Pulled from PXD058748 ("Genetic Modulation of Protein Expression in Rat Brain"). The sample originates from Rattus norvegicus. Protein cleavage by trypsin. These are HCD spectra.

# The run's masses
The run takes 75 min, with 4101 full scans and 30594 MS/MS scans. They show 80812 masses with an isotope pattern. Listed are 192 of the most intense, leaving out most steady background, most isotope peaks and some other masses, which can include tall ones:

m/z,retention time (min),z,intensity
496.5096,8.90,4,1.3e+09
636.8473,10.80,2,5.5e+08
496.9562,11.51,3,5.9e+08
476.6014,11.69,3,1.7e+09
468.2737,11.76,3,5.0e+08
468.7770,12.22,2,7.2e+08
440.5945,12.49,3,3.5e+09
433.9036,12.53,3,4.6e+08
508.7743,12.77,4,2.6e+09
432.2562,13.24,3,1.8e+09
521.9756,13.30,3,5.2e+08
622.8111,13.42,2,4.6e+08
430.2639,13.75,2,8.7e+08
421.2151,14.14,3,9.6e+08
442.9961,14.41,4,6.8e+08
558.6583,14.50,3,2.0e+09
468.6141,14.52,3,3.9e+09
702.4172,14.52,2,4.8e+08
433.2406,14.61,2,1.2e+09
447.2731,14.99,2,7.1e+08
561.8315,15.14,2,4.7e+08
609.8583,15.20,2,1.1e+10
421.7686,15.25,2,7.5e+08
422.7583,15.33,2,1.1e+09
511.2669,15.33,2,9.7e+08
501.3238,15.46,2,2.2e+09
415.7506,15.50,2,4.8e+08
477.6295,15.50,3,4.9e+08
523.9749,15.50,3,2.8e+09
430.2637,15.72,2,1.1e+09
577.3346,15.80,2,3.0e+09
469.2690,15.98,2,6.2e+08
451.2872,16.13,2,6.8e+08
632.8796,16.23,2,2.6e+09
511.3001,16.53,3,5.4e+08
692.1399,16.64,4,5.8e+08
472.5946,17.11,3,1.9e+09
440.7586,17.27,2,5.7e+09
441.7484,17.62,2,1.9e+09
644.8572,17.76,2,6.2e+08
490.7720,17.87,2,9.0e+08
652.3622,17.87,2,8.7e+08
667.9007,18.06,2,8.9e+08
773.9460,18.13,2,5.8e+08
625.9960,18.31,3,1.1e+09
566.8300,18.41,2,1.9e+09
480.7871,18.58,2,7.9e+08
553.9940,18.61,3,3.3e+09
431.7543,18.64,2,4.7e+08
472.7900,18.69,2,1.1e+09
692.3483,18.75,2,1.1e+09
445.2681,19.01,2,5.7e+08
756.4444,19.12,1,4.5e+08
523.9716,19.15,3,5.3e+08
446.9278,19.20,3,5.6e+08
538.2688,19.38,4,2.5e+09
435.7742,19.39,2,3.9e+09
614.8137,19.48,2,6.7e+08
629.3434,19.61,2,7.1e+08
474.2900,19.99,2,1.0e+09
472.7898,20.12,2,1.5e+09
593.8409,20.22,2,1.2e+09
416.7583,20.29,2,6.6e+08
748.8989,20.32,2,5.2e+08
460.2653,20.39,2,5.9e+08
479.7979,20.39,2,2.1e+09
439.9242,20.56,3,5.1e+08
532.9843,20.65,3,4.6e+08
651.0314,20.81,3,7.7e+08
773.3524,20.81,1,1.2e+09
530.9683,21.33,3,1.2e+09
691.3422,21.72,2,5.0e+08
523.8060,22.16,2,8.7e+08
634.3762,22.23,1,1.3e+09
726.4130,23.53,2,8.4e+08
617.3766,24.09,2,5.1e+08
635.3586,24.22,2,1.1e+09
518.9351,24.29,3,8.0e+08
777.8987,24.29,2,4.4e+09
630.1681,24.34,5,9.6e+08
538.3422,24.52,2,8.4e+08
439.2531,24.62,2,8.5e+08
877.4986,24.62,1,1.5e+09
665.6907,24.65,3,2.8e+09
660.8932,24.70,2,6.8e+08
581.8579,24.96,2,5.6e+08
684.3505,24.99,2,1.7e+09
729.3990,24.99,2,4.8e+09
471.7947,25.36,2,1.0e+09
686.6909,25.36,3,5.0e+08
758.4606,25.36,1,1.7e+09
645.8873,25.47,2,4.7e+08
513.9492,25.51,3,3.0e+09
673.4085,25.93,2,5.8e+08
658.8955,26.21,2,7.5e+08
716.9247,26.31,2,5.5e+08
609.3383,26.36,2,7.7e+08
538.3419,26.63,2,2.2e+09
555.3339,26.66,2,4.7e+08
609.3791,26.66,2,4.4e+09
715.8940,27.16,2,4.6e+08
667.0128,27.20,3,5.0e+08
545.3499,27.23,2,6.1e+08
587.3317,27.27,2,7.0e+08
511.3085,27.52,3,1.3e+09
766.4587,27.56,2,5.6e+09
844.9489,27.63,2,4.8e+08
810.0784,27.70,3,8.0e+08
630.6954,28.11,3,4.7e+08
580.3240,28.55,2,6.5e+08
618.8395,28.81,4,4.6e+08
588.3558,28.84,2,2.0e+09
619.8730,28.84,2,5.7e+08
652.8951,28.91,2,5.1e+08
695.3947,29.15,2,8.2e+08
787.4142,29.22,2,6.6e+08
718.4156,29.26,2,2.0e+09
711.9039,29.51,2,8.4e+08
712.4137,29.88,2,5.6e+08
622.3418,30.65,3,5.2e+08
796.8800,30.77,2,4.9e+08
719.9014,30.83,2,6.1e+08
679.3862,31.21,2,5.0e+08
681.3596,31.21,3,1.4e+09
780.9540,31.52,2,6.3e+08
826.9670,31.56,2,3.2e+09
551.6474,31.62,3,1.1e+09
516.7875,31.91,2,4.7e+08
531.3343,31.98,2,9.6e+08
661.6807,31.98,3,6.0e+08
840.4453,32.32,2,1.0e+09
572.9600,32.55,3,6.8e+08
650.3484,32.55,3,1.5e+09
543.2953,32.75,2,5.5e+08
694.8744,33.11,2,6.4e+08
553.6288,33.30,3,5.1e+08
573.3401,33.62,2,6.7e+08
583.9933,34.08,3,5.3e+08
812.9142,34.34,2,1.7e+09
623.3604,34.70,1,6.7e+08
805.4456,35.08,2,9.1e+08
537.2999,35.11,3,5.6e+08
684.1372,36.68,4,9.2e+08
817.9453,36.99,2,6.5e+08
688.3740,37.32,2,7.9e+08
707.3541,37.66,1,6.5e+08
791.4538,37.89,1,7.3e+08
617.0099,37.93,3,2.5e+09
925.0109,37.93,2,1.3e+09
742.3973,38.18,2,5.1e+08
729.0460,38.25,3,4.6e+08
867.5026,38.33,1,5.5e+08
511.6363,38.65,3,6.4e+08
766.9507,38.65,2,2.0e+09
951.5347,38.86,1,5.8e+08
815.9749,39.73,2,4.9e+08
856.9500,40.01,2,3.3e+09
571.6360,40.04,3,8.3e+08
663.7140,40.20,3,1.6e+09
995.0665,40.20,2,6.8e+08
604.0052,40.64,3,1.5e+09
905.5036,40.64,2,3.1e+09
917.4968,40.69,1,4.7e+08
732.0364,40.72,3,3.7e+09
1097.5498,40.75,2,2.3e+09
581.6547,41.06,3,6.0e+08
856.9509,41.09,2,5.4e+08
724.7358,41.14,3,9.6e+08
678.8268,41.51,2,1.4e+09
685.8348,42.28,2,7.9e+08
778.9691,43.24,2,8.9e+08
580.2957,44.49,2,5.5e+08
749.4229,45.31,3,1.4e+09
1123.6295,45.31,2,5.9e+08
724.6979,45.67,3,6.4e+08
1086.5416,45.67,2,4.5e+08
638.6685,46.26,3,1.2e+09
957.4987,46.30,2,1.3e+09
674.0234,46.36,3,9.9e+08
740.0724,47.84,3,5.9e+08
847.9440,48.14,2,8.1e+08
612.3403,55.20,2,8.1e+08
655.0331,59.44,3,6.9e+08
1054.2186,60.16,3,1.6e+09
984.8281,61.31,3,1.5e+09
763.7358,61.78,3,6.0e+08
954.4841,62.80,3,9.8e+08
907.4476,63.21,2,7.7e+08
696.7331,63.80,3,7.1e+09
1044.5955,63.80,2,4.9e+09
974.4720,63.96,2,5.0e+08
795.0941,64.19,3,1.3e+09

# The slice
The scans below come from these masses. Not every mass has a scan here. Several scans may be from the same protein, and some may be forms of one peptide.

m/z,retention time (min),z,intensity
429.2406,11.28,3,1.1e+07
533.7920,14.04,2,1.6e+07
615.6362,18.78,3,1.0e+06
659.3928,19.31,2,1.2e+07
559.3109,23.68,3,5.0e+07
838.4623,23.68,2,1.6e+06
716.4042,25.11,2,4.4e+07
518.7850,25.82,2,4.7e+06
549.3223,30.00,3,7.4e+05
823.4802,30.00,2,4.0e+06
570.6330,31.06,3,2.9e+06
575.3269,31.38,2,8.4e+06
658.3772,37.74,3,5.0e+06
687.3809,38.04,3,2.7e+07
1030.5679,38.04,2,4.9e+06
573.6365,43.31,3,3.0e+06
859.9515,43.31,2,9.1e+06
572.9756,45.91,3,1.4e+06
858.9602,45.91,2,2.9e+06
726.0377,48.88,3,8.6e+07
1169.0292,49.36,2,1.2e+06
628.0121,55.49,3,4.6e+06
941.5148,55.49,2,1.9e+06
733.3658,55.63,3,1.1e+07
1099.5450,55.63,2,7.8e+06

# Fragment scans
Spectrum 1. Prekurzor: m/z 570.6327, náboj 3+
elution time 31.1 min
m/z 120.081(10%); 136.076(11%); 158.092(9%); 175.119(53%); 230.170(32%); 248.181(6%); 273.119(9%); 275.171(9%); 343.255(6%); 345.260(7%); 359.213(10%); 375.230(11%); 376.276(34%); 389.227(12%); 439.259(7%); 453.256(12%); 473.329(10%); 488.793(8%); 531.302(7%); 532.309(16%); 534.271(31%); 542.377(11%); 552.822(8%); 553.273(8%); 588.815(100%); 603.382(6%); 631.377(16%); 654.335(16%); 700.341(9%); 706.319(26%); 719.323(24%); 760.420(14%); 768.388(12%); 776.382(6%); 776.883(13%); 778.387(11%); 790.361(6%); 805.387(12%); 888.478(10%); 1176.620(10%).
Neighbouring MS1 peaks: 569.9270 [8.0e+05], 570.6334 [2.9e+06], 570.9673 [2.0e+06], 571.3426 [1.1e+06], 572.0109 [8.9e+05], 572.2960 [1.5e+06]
Fragment matches:
- 136.076: imm(Y)
- 158.092: y1-NH3
- 175.119: y1
- 230.170: whole tag
- 273.119: y2-NH3
- 275.171: b2++
- 389.227: b4++
- 453.256: b5++
- 531.302: b7++
- 532.309: b2-NH3
- 534.271: y4
- 588.815: b8++
- 631.377: b3-NH3
- 654.335: b9++
- 706.319: y6
- 760.420: b4-NH3
- 768.388: b11++
- 805.387: y7
- 888.478: b5-NH3
- 1176.620: b8
Likeliest peptide: [TMT6plex]-YRVEQVGDMIDR - secure, 99%

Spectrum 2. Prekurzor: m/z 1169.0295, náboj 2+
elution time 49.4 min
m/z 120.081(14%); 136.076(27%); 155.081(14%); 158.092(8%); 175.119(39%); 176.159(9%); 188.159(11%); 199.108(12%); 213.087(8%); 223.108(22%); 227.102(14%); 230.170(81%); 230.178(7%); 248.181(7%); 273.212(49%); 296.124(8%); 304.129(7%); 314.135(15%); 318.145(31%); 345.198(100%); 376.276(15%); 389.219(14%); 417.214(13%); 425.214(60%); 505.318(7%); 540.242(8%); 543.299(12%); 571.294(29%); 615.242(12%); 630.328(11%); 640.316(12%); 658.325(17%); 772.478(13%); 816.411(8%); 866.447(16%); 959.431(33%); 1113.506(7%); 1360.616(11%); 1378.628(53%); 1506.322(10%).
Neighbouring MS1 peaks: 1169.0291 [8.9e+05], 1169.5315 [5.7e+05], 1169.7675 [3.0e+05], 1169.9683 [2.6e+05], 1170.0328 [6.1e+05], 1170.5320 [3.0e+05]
Fragment matches:
- 120.081: imm(F)
- 136.076: imm(Y)
- 155.081: PG internal
- 158.092: y1-NH3
- 175.119: y1
- 199.108: PE-CO internal
- 213.087: DP internal
- 227.102: PE internal
- 230.170: whole tag
- 296.124: PES-H2O internal
- 314.135: PES internal
- 318.145: PGY internal
- 345.198: b1
- 417.214: PGYV internal
- 425.214: y3
- 540.242: y4
- 543.299: a3
- 571.294: b3
- 615.242: PESWD internal
- 630.328: a4
- 640.316: b4-H2O
- 658.325: b4
- 959.431: b6
- 1113.506: b8
- 1360.616: y12-H2O
- 1378.628: y12
Likeliest peptide: [TMT6plex]-DPESWDPGYVSSFTDSYR - probable, 90%

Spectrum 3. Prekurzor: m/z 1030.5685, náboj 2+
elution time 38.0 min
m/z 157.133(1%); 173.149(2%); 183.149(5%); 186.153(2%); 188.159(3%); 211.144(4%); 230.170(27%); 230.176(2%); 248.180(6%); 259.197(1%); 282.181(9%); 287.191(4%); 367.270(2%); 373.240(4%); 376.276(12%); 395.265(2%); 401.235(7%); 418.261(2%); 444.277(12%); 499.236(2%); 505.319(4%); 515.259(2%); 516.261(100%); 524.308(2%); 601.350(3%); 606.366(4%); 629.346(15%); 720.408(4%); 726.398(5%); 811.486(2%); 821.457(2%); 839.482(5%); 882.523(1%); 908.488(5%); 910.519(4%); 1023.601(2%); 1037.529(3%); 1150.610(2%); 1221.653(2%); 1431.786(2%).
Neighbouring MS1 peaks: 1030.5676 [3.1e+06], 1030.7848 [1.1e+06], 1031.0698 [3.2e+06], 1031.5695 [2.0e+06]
Fragment matches:
- 183.149: IP-CO internal
- 211.144: IP internal
- 230.170: whole tag
- 259.197: a1
- 282.181: PLA internal
- 287.191: b1
- 373.240: a2
- 376.276: y1
- 395.265: IPLA internal
- 401.235: b2
- 499.236: b3-NH3
- 505.319: y2
- 516.261: b3
- 524.308: PLALE internal
- 601.350: a4
- 606.366: y3
- 629.346: b4
- 720.408: y4
- 726.398: b5
- 811.486: a6
- 821.457: y5
- 839.482: b6
- 882.523: a7
- 908.488: y6
- 910.519: b7
- 1023.601: b8
- 1037.529: y7
- 1150.610: y8
- 1221.653: y9
- 1431.786: y11
Likeliest peptide: [TMT6plex]-GNDIPLALESTNTEK[TMT6plex] - secure, 99%

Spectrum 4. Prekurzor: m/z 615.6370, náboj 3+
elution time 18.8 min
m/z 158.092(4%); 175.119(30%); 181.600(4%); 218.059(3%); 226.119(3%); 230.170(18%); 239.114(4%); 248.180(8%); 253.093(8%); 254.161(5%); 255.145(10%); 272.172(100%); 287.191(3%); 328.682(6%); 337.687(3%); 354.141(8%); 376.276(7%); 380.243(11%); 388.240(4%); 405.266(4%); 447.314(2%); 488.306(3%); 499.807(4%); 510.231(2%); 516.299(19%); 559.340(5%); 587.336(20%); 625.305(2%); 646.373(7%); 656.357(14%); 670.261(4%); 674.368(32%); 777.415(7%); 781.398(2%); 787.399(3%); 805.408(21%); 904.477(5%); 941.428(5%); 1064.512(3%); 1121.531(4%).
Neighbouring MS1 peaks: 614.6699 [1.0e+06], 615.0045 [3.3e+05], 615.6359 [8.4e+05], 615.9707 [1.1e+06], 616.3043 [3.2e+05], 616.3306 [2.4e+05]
Fragment matches:
- 158.092: y1-NH3
- 175.119: y1
- 218.059: C[Carbamidomethyl]G internal
- 230.170: whole tag
- 239.114: TH internal
- 253.093: HD internal
- 254.161: y2-H2O
- 255.145: y2-NH3
- 272.172: y2
- 287.191: b1
- 354.141: THD internal
- 388.240: b2
- 488.306: a3
- 516.299: b3
- 559.340: a4
- 587.336: b4
- 625.305: y5
- 646.373: a5
- 656.357: b5-H2O
- 674.368: b5
- 777.415: a6
- 781.398: y7
- 787.399: b6-H2O
- 805.408: b6
- 904.477: b7
- 941.428: y8
- 1064.512: b8
- 1121.531: b9
Likeliest peptide: [TMT6plex]-GTQASMVC[Carbamidomethyl]GVTHDPR - secure, 99%

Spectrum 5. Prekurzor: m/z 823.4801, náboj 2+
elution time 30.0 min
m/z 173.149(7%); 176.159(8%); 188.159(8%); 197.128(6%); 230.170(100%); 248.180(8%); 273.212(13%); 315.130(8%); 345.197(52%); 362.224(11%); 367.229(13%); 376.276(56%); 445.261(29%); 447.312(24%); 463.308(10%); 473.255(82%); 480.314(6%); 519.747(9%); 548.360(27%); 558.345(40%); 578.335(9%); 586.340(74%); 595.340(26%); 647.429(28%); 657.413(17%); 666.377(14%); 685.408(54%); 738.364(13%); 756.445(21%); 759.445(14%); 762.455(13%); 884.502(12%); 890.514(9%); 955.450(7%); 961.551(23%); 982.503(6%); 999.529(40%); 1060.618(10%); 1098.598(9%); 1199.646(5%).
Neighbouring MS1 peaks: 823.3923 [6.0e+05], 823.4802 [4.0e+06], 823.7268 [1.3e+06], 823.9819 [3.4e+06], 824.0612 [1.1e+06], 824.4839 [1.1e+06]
Fragment matches:
- 230.170: whole tag
- 315.130: AQD internal
- 345.197: b1
- 376.276: y1
- 445.261: a2
- 447.312: y2
- 473.255: b2
- 548.360: y3
- 558.345: a3
- 586.340: b3
- 647.429: y4
- 657.413: a4
- 685.408: b4
- 756.445: b5
- 762.455: y5
- 884.502: b6
- 890.514: y6
- 961.551: y7
- 982.503: b7-NH3
- 999.529: b7
- 1060.618: y8
- 1098.598: b8
- 1199.646: b9
Likeliest peptide: [TMT6plex]-DQLVAQDVTAK[TMT6plex] - secure, 99%
Probable second peptide in the scan: [TMT6plex]-HLDAC[Carbamidomethyl]ETM[Oxidation]GNATAIC[Carbamidomethyl]SDK[TMT6plex], 3+, precursor 823.39. Ions: b2 480.314, y3 578.335, b3 595.340, b4 666.377, y4 738.364, b6 955.450

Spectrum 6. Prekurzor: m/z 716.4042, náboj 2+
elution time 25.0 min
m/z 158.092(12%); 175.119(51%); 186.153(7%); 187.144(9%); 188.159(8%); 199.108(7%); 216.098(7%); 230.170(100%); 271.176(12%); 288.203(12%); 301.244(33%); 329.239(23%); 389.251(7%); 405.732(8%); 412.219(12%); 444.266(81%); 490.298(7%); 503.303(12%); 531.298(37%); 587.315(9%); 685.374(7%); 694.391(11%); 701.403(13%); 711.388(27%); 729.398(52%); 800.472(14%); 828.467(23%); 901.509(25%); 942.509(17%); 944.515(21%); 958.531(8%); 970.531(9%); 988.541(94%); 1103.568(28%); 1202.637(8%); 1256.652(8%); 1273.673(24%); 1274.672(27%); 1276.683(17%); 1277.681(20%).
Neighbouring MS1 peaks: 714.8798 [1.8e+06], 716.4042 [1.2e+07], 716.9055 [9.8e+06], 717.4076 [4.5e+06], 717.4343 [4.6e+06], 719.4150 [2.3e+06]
Fragment matches:
- 158.092: y1-NH3
- 175.119: y1
- 199.108: PT internal
- 216.098: NT internal
- 230.170: whole tag
- 271.176: y2-NH3
- 288.203: y2
- 301.244: a1
- 329.239: b1
- 389.251: y3
- 412.219: PTVN internal
- 444.266: b2
- 490.298: y4
- 503.303: a3
- 531.298: b3
- 587.315: y5-NH3
- 701.403: a5
- 711.388: b5-H2O
- 729.398: b5
- 800.472: a6
- 828.467: b6
- 901.509: y8
- 942.509: b7
- 970.531: y9-H2O
- 988.541: y9
- 1103.568: y10
Likeliest peptide: [TMT6plex]-VDSPTVNTTLR - secure, 99%

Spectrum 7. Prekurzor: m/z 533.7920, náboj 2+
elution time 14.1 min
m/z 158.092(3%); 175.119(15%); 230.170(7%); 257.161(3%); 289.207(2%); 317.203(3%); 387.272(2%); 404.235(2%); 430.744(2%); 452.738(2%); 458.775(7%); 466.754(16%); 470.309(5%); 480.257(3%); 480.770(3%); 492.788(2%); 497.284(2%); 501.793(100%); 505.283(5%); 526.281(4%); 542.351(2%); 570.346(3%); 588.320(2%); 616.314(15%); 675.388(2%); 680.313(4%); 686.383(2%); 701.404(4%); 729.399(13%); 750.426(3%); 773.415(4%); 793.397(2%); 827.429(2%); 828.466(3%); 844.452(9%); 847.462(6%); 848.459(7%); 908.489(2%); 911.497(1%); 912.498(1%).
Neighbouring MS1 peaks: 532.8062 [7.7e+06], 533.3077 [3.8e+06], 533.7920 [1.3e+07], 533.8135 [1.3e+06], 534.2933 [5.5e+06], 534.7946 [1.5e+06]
Fragment matches:
- 158.092: y1-NH3
- 175.119: y1
- 230.170: whole tag
- 257.161: y2-NH3
- 289.207: a1
- 317.203: b1
- 387.272: y3
- 404.235: b2
- 470.309: y4-CH4SO
- 501.793: p-CH4SO++
- 505.283: a3
- 616.314: b4-CH4SO
- 680.313: b4
- 686.383: y6-CH4SO
- 729.399: b5-CH4SO
- 793.397: b5
- 828.466: b6-CH4SO
Likeliest peptide: [TMT6plex]-SSEM[Oxidation]LVR - secure, 98%

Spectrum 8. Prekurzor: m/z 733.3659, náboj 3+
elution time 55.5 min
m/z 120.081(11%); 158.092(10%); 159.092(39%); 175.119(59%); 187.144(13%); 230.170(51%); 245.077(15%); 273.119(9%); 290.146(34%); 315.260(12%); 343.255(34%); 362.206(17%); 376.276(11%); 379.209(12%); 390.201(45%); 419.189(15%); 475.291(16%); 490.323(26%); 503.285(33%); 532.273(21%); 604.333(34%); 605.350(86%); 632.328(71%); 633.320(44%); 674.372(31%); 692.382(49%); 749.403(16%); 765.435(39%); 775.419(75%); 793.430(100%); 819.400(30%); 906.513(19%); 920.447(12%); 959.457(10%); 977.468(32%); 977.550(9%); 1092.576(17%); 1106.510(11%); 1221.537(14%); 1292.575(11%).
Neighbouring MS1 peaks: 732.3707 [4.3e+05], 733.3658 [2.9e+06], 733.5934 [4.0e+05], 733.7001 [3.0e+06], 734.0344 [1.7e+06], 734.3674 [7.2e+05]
Fragment matches:
- 120.081: imm(F)
- 158.092: y1-NH3
- 159.092: imm(W)
- 175.119: y1
- 230.170: whole tag
- 245.077: DE internal
- 273.119: y2-NH3
- 290.146: y2
- 315.260: a1
- 343.255: b1
- 419.189: y3
- 490.323: b2
- 532.273: y4
- 605.350: b3
- 633.320: y5
- 674.372: b4-H2O
- 692.382: b4
- 765.435: a5
- 775.419: b5-H2O
- 793.430: b5
- 819.400: y6
- 906.513: b6
- 920.447: y7
- 959.457: y8-H2O
- 977.468: y8
- 977.550: b7
- 1092.576: b8
- 1106.510: y9
- 1221.537: y10
- 1292.575: y11
Likeliest peptide: [TMT6plex]-LFDSTIADEGTWTLEDR - secure, 99%

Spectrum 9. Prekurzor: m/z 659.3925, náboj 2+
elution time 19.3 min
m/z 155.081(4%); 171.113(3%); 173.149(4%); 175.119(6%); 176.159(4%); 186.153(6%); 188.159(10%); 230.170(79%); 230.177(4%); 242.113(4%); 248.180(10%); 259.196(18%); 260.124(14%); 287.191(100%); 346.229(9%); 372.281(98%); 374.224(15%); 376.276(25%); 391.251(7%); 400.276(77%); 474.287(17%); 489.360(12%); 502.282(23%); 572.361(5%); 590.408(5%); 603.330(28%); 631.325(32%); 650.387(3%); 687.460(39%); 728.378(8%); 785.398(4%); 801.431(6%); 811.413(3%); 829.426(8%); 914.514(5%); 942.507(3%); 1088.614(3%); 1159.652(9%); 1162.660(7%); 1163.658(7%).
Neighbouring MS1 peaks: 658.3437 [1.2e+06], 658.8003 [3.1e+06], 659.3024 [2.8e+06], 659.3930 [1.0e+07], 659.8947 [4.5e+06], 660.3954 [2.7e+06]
Fragment matches:
- 230.170: whole tag
- 259.196: a1
- 287.191: b1
- 346.229: a2
- 374.224: b2
- 376.276: y1
- 474.287: a3
- 489.360: y2
- 502.282: b3
- 590.408: y3
- 603.330: a4
- 631.325: b4
- 650.387: p-H2O++
- 687.460: y4
- 728.378: b5
- 801.431: a6
- 811.413: b6-H2O
- 829.426: b6
- 914.514: a7
- 942.507: b7
Likeliest peptide: [TMT6plex]-GSQEPTLK[TMT6plex] - secure, 99%

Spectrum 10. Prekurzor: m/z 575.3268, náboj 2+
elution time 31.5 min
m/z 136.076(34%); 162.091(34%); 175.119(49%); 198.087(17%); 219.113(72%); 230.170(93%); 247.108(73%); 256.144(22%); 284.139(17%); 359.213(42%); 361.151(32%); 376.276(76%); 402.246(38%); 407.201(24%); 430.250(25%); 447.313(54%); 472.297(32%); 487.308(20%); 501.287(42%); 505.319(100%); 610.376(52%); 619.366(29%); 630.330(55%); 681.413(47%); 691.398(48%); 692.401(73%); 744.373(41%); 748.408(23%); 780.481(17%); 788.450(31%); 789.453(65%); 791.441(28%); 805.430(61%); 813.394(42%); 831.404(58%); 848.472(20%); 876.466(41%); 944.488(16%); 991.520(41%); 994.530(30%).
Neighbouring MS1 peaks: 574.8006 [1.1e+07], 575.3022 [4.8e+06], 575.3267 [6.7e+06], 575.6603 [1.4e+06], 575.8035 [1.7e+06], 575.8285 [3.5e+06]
Fragment matches:
- 175.119: y1
- 230.170: whole tag
- 359.213: b1
- 402.246: y4
- 472.297: b2
- 619.366: b3
- 748.408: b4
- 791.441: y7
- 805.430: b5
- 848.472: a6
- 876.466: b6
Likeliest peptide: [TMT6plex]-ELFEGAVR - secure, 99%

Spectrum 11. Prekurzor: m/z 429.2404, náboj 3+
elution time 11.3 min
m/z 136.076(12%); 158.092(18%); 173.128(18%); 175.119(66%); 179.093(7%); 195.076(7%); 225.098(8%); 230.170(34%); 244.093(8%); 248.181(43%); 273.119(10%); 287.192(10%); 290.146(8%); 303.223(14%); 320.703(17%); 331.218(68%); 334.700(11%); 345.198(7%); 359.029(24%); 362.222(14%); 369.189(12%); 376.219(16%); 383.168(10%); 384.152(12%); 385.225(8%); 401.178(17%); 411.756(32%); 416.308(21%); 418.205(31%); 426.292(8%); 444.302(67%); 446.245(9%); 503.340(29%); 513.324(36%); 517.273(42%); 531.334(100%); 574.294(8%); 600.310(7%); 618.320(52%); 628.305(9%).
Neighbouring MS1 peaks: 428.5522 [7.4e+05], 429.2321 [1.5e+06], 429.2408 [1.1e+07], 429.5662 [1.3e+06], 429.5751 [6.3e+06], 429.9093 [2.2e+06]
Fragment matches:
- 158.092: y1-NH3
- 175.119: y1
- 225.098: SH internal
- 230.170: whole tag
- 244.093: QD internal
- 273.119: y2-NH3
- 290.146: y2
- 303.223: a1
- 331.218: b1
- 334.700: b4++
- 369.189: y6-H2O++
- 376.219: b5-H2O++
- 385.225: b5++
- 401.178: y3-NH3
- 416.308: a2
- 418.205: y3
- 426.292: b2-H2O
- 444.302: b2
- 503.340: a3
- 513.324: b3-H2O
- 517.273: y4
- 531.334: b3
- 600.310: y5-H2O
- 618.320: y5
Likeliest peptide: [TMT6plex]-TLSHTVQDR - secure, 99%

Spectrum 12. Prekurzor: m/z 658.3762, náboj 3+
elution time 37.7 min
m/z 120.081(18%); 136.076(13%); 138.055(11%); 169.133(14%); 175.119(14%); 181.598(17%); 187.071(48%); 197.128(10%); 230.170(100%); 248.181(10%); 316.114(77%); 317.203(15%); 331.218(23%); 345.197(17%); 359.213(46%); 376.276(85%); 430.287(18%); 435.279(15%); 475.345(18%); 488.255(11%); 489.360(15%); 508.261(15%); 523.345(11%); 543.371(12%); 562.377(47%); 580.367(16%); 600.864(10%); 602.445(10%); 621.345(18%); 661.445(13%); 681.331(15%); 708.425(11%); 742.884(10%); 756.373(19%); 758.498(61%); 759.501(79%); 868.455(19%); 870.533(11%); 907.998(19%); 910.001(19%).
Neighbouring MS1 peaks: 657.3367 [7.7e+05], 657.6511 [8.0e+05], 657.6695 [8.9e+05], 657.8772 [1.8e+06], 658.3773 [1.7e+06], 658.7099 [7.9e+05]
Fragment matches:
- 120.081: imm(F)
- 230.170: whole tag
- 331.218: a1
- 359.213: b1
- 376.276: y1
- 488.255: b2
- 489.360: y2
- 600.864: y8++
- 602.445: y3
- 742.884: b10++
- 756.373: b4-NH3
Likeliest peptide: [TMT6plex]-EEERPPEFQLLK[TMT6plex] - secure, 99%

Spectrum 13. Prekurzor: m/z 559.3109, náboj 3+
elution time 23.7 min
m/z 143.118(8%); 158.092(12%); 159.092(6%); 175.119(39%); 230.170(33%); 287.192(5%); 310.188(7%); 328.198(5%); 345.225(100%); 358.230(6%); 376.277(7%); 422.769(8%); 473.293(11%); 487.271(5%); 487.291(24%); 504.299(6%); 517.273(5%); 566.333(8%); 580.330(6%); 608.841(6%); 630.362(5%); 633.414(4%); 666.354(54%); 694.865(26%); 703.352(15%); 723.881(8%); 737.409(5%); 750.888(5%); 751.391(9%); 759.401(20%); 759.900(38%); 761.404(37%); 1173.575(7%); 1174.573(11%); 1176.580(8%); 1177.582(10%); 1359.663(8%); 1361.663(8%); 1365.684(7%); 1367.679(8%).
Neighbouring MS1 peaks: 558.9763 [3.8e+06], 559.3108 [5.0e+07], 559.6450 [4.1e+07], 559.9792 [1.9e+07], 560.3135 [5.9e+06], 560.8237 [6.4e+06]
Fragment matches:
- 158.092: y1-NH3
- 159.092: imm(W)
- 175.119: y1
- 230.170: whole tag
- 287.192: b1
- 328.198: y3-NH3
- 345.225: y3
- 358.230: b2
- 422.769: b4++
- 487.271: b3
- 487.291: b5++
- 517.273: y5
- 580.330: b6++
- 608.841: b7++
- 666.354: b8++
- 694.865: b9++
- 703.352: y6
Likeliest peptide: [TMT6plex]-GAEK[TMT6plex]EWGDGIR - secure, 99%

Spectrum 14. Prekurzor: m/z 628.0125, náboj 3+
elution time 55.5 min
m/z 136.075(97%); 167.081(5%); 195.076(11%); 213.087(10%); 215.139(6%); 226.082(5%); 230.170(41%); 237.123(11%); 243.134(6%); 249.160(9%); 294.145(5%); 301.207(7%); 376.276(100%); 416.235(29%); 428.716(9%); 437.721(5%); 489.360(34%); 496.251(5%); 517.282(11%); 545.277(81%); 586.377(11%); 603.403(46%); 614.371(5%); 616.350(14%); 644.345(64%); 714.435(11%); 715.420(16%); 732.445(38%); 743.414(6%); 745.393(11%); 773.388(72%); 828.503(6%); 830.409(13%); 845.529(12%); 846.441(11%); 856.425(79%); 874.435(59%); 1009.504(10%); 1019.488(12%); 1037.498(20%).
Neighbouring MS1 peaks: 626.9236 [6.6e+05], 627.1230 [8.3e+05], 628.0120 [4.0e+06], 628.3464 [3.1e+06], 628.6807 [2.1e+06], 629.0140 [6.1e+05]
Fragment matches:
- 136.075: imm(Y)
- 215.139: LE-CO internal
- 230.170: whole tag
- 243.134: LE internal
- 301.207: b1
- 376.276: y1
- 416.235: b2
- 489.360: y2
- 517.282: a3
- 545.277: b3
- 586.377: y3-NH3
- 603.403: y3
- 616.350: a4
- 644.345: b4
- 714.435: y4-H2O
- 715.420: y4-NH3
- 732.445: y4
- 745.393: a5
- 773.388: b5
- 828.503: y5-NH3
- 845.529: y5
- 846.441: a6
- 856.425: b6-H2O
- 874.435: b6
- 1009.504: a7
- 1019.488: b7-H2O
- 1037.498: b7
Likeliest peptide: [TMT6plex]-ADEVETYLENLK[TMT6plex] - secure, 99%

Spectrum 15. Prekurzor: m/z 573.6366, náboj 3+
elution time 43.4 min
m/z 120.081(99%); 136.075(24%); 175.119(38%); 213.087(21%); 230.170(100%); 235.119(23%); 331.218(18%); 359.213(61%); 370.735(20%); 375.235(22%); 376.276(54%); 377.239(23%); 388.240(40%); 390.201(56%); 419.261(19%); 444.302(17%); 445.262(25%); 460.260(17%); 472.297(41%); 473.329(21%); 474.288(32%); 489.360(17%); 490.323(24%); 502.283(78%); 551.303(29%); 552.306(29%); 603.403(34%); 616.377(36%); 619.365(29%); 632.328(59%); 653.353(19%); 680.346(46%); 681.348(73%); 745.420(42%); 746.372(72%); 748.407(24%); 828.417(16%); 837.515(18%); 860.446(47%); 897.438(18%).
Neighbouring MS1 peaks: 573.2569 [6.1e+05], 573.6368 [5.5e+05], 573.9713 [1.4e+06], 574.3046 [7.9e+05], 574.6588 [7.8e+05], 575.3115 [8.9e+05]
Fragment matches:
- 175.119: y1
- 230.170: whole tag
- 375.235: y3
- 390.201: b1
- 616.377: y5
- 632.328: b3
- 745.420: y6
- 746.372: b4
- 860.446: y7
Likeliest peptide: [TMT6plex]-C[Carbamidomethyl]IENLDELQSLR - secure, 99%

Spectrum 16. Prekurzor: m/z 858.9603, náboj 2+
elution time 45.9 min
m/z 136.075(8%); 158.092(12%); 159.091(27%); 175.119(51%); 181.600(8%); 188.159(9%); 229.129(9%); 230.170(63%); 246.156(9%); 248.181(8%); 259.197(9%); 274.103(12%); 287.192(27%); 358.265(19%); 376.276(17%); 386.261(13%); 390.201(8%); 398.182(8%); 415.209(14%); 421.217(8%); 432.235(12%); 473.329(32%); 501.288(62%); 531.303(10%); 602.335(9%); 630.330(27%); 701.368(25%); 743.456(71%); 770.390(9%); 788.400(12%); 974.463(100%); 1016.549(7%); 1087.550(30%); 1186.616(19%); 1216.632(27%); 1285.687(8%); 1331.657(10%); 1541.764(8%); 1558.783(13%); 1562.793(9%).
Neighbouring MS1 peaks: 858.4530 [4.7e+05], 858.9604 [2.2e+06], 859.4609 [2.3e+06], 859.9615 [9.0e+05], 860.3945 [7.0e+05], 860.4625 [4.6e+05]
Fragment matches:
- 158.092: y1-NH3
- 159.091: imm(W)
- 175.119: y1
- 229.129: y2-NH3
- 230.170: whole tag
- 246.156: y2
- 259.197: a1
- 274.103: SAD internal
- 287.192: b1
- 358.265: a2
- 386.261: b2
- 415.209: y3-NH3
- 432.235: y3
- 501.288: b3
- 531.303: y4
- 602.335: a4
- 630.330: b4
- 701.368: b5
- 743.456: y6
- 770.390: b6-H2O
- 788.400: b6
- 974.463: b8
- 1016.549: y9
- 1087.550: b9
- 1186.616: b10
- 1216.632: y11
- 1285.687: b11
- 1331.657: y12
Likeliest peptide: [TMT6plex]-GVDEASADLVVWAR - secure, 99%

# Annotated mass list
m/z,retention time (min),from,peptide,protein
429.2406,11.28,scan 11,[TMT6plex]-TLSHTVQDR,Sdk2
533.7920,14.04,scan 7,[TMT6plex]-SSEM[Oxidation]LVR,Klc2
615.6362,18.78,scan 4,[TMT6plex]-GTQASMVC[Carbamidomethyl]GVTHDPR,Sdk2
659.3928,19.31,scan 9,[TMT6plex]-GSQEPTLK[TMT6plex],Mical3
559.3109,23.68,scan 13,[TMT6plex]-GAEK[TMT6plex]EWGDGIR,Slc12a5 (or a close relative)
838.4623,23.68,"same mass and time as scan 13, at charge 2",[TMT6plex]-GAEK[TMT6plex]EWGDGIR,Slc12a5 (or a close relative)
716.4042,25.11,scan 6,[TMT6plex]-VDSPTVNTTLR,Klc2
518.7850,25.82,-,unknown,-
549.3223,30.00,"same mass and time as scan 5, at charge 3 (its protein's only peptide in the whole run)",[TMT6plex]-DQLVAQDVTAK[TMT6plex],Ccdc186 (rests on one peptide)
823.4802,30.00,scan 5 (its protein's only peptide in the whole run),[TMT6plex]-DQLVAQDVTAK[TMT6plex],Ccdc186 (rests on one peptide)
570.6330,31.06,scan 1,[TMT6plex]-YRVEQVGDMIDR,Exoc7
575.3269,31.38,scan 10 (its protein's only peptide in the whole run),[TMT6plex]-ELFEGAVR,Rem2 (rests on one peptide)
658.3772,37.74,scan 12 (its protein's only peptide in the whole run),[TMT6plex]-EEERPPEFQLLK[TMT6plex],Rpap2 (rests on one peptide)
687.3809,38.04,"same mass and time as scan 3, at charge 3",[TMT6plex]-GNDIPLALESTNTEK[TMT6plex],Huwe1
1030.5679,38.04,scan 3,[TMT6plex]-GNDIPLALESTNTEK[TMT6plex],Huwe1
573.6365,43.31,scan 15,[TMT6plex]-C[Carbamidomethyl]IENLDELQSLR,Ppp1r7
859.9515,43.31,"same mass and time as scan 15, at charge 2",[TMT6plex]-C[Carbamidomethyl]IENLDELQSLR,Ppp1r7
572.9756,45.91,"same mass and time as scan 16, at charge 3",[TMT6plex]-GVDEASADLVVWAR,Sdk2
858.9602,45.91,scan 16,[TMT6plex]-GVDEASADLVVWAR,Sdk2
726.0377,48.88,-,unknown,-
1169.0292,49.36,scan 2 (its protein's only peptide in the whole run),[TMT6plex]-DPESWDPGYVSSFTDSYR,Aatk (rests on one peptide)
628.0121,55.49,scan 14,[TMT6plex]-ADEVETYLENLK[TMT6plex],Tmem87a
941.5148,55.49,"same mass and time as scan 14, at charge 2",[TMT6plex]-ADEVETYLENLK[TMT6plex],Tmem87a
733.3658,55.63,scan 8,[TMT6plex]-LFDSTIADEGTWTLEDR,Nudcd2
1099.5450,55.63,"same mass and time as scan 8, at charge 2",[TMT6plex]-LFDSTIADEGTWTLEDR,Nudcd2

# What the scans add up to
- Scans 4, 11 and 16: 3 peptides of Sidekick cell adhesion molecule 2 (Sdk2, A0A0G2K999). These scans cover residues 485-498, 513-527 and 1150-1158 of its 2175 residues.
- Scans 6 and 7: 2 peptides of Kinesin light chain (Klc2, A0A8I5Y868). These scans cover residues 513-523 and 626-632 of its 692 residues.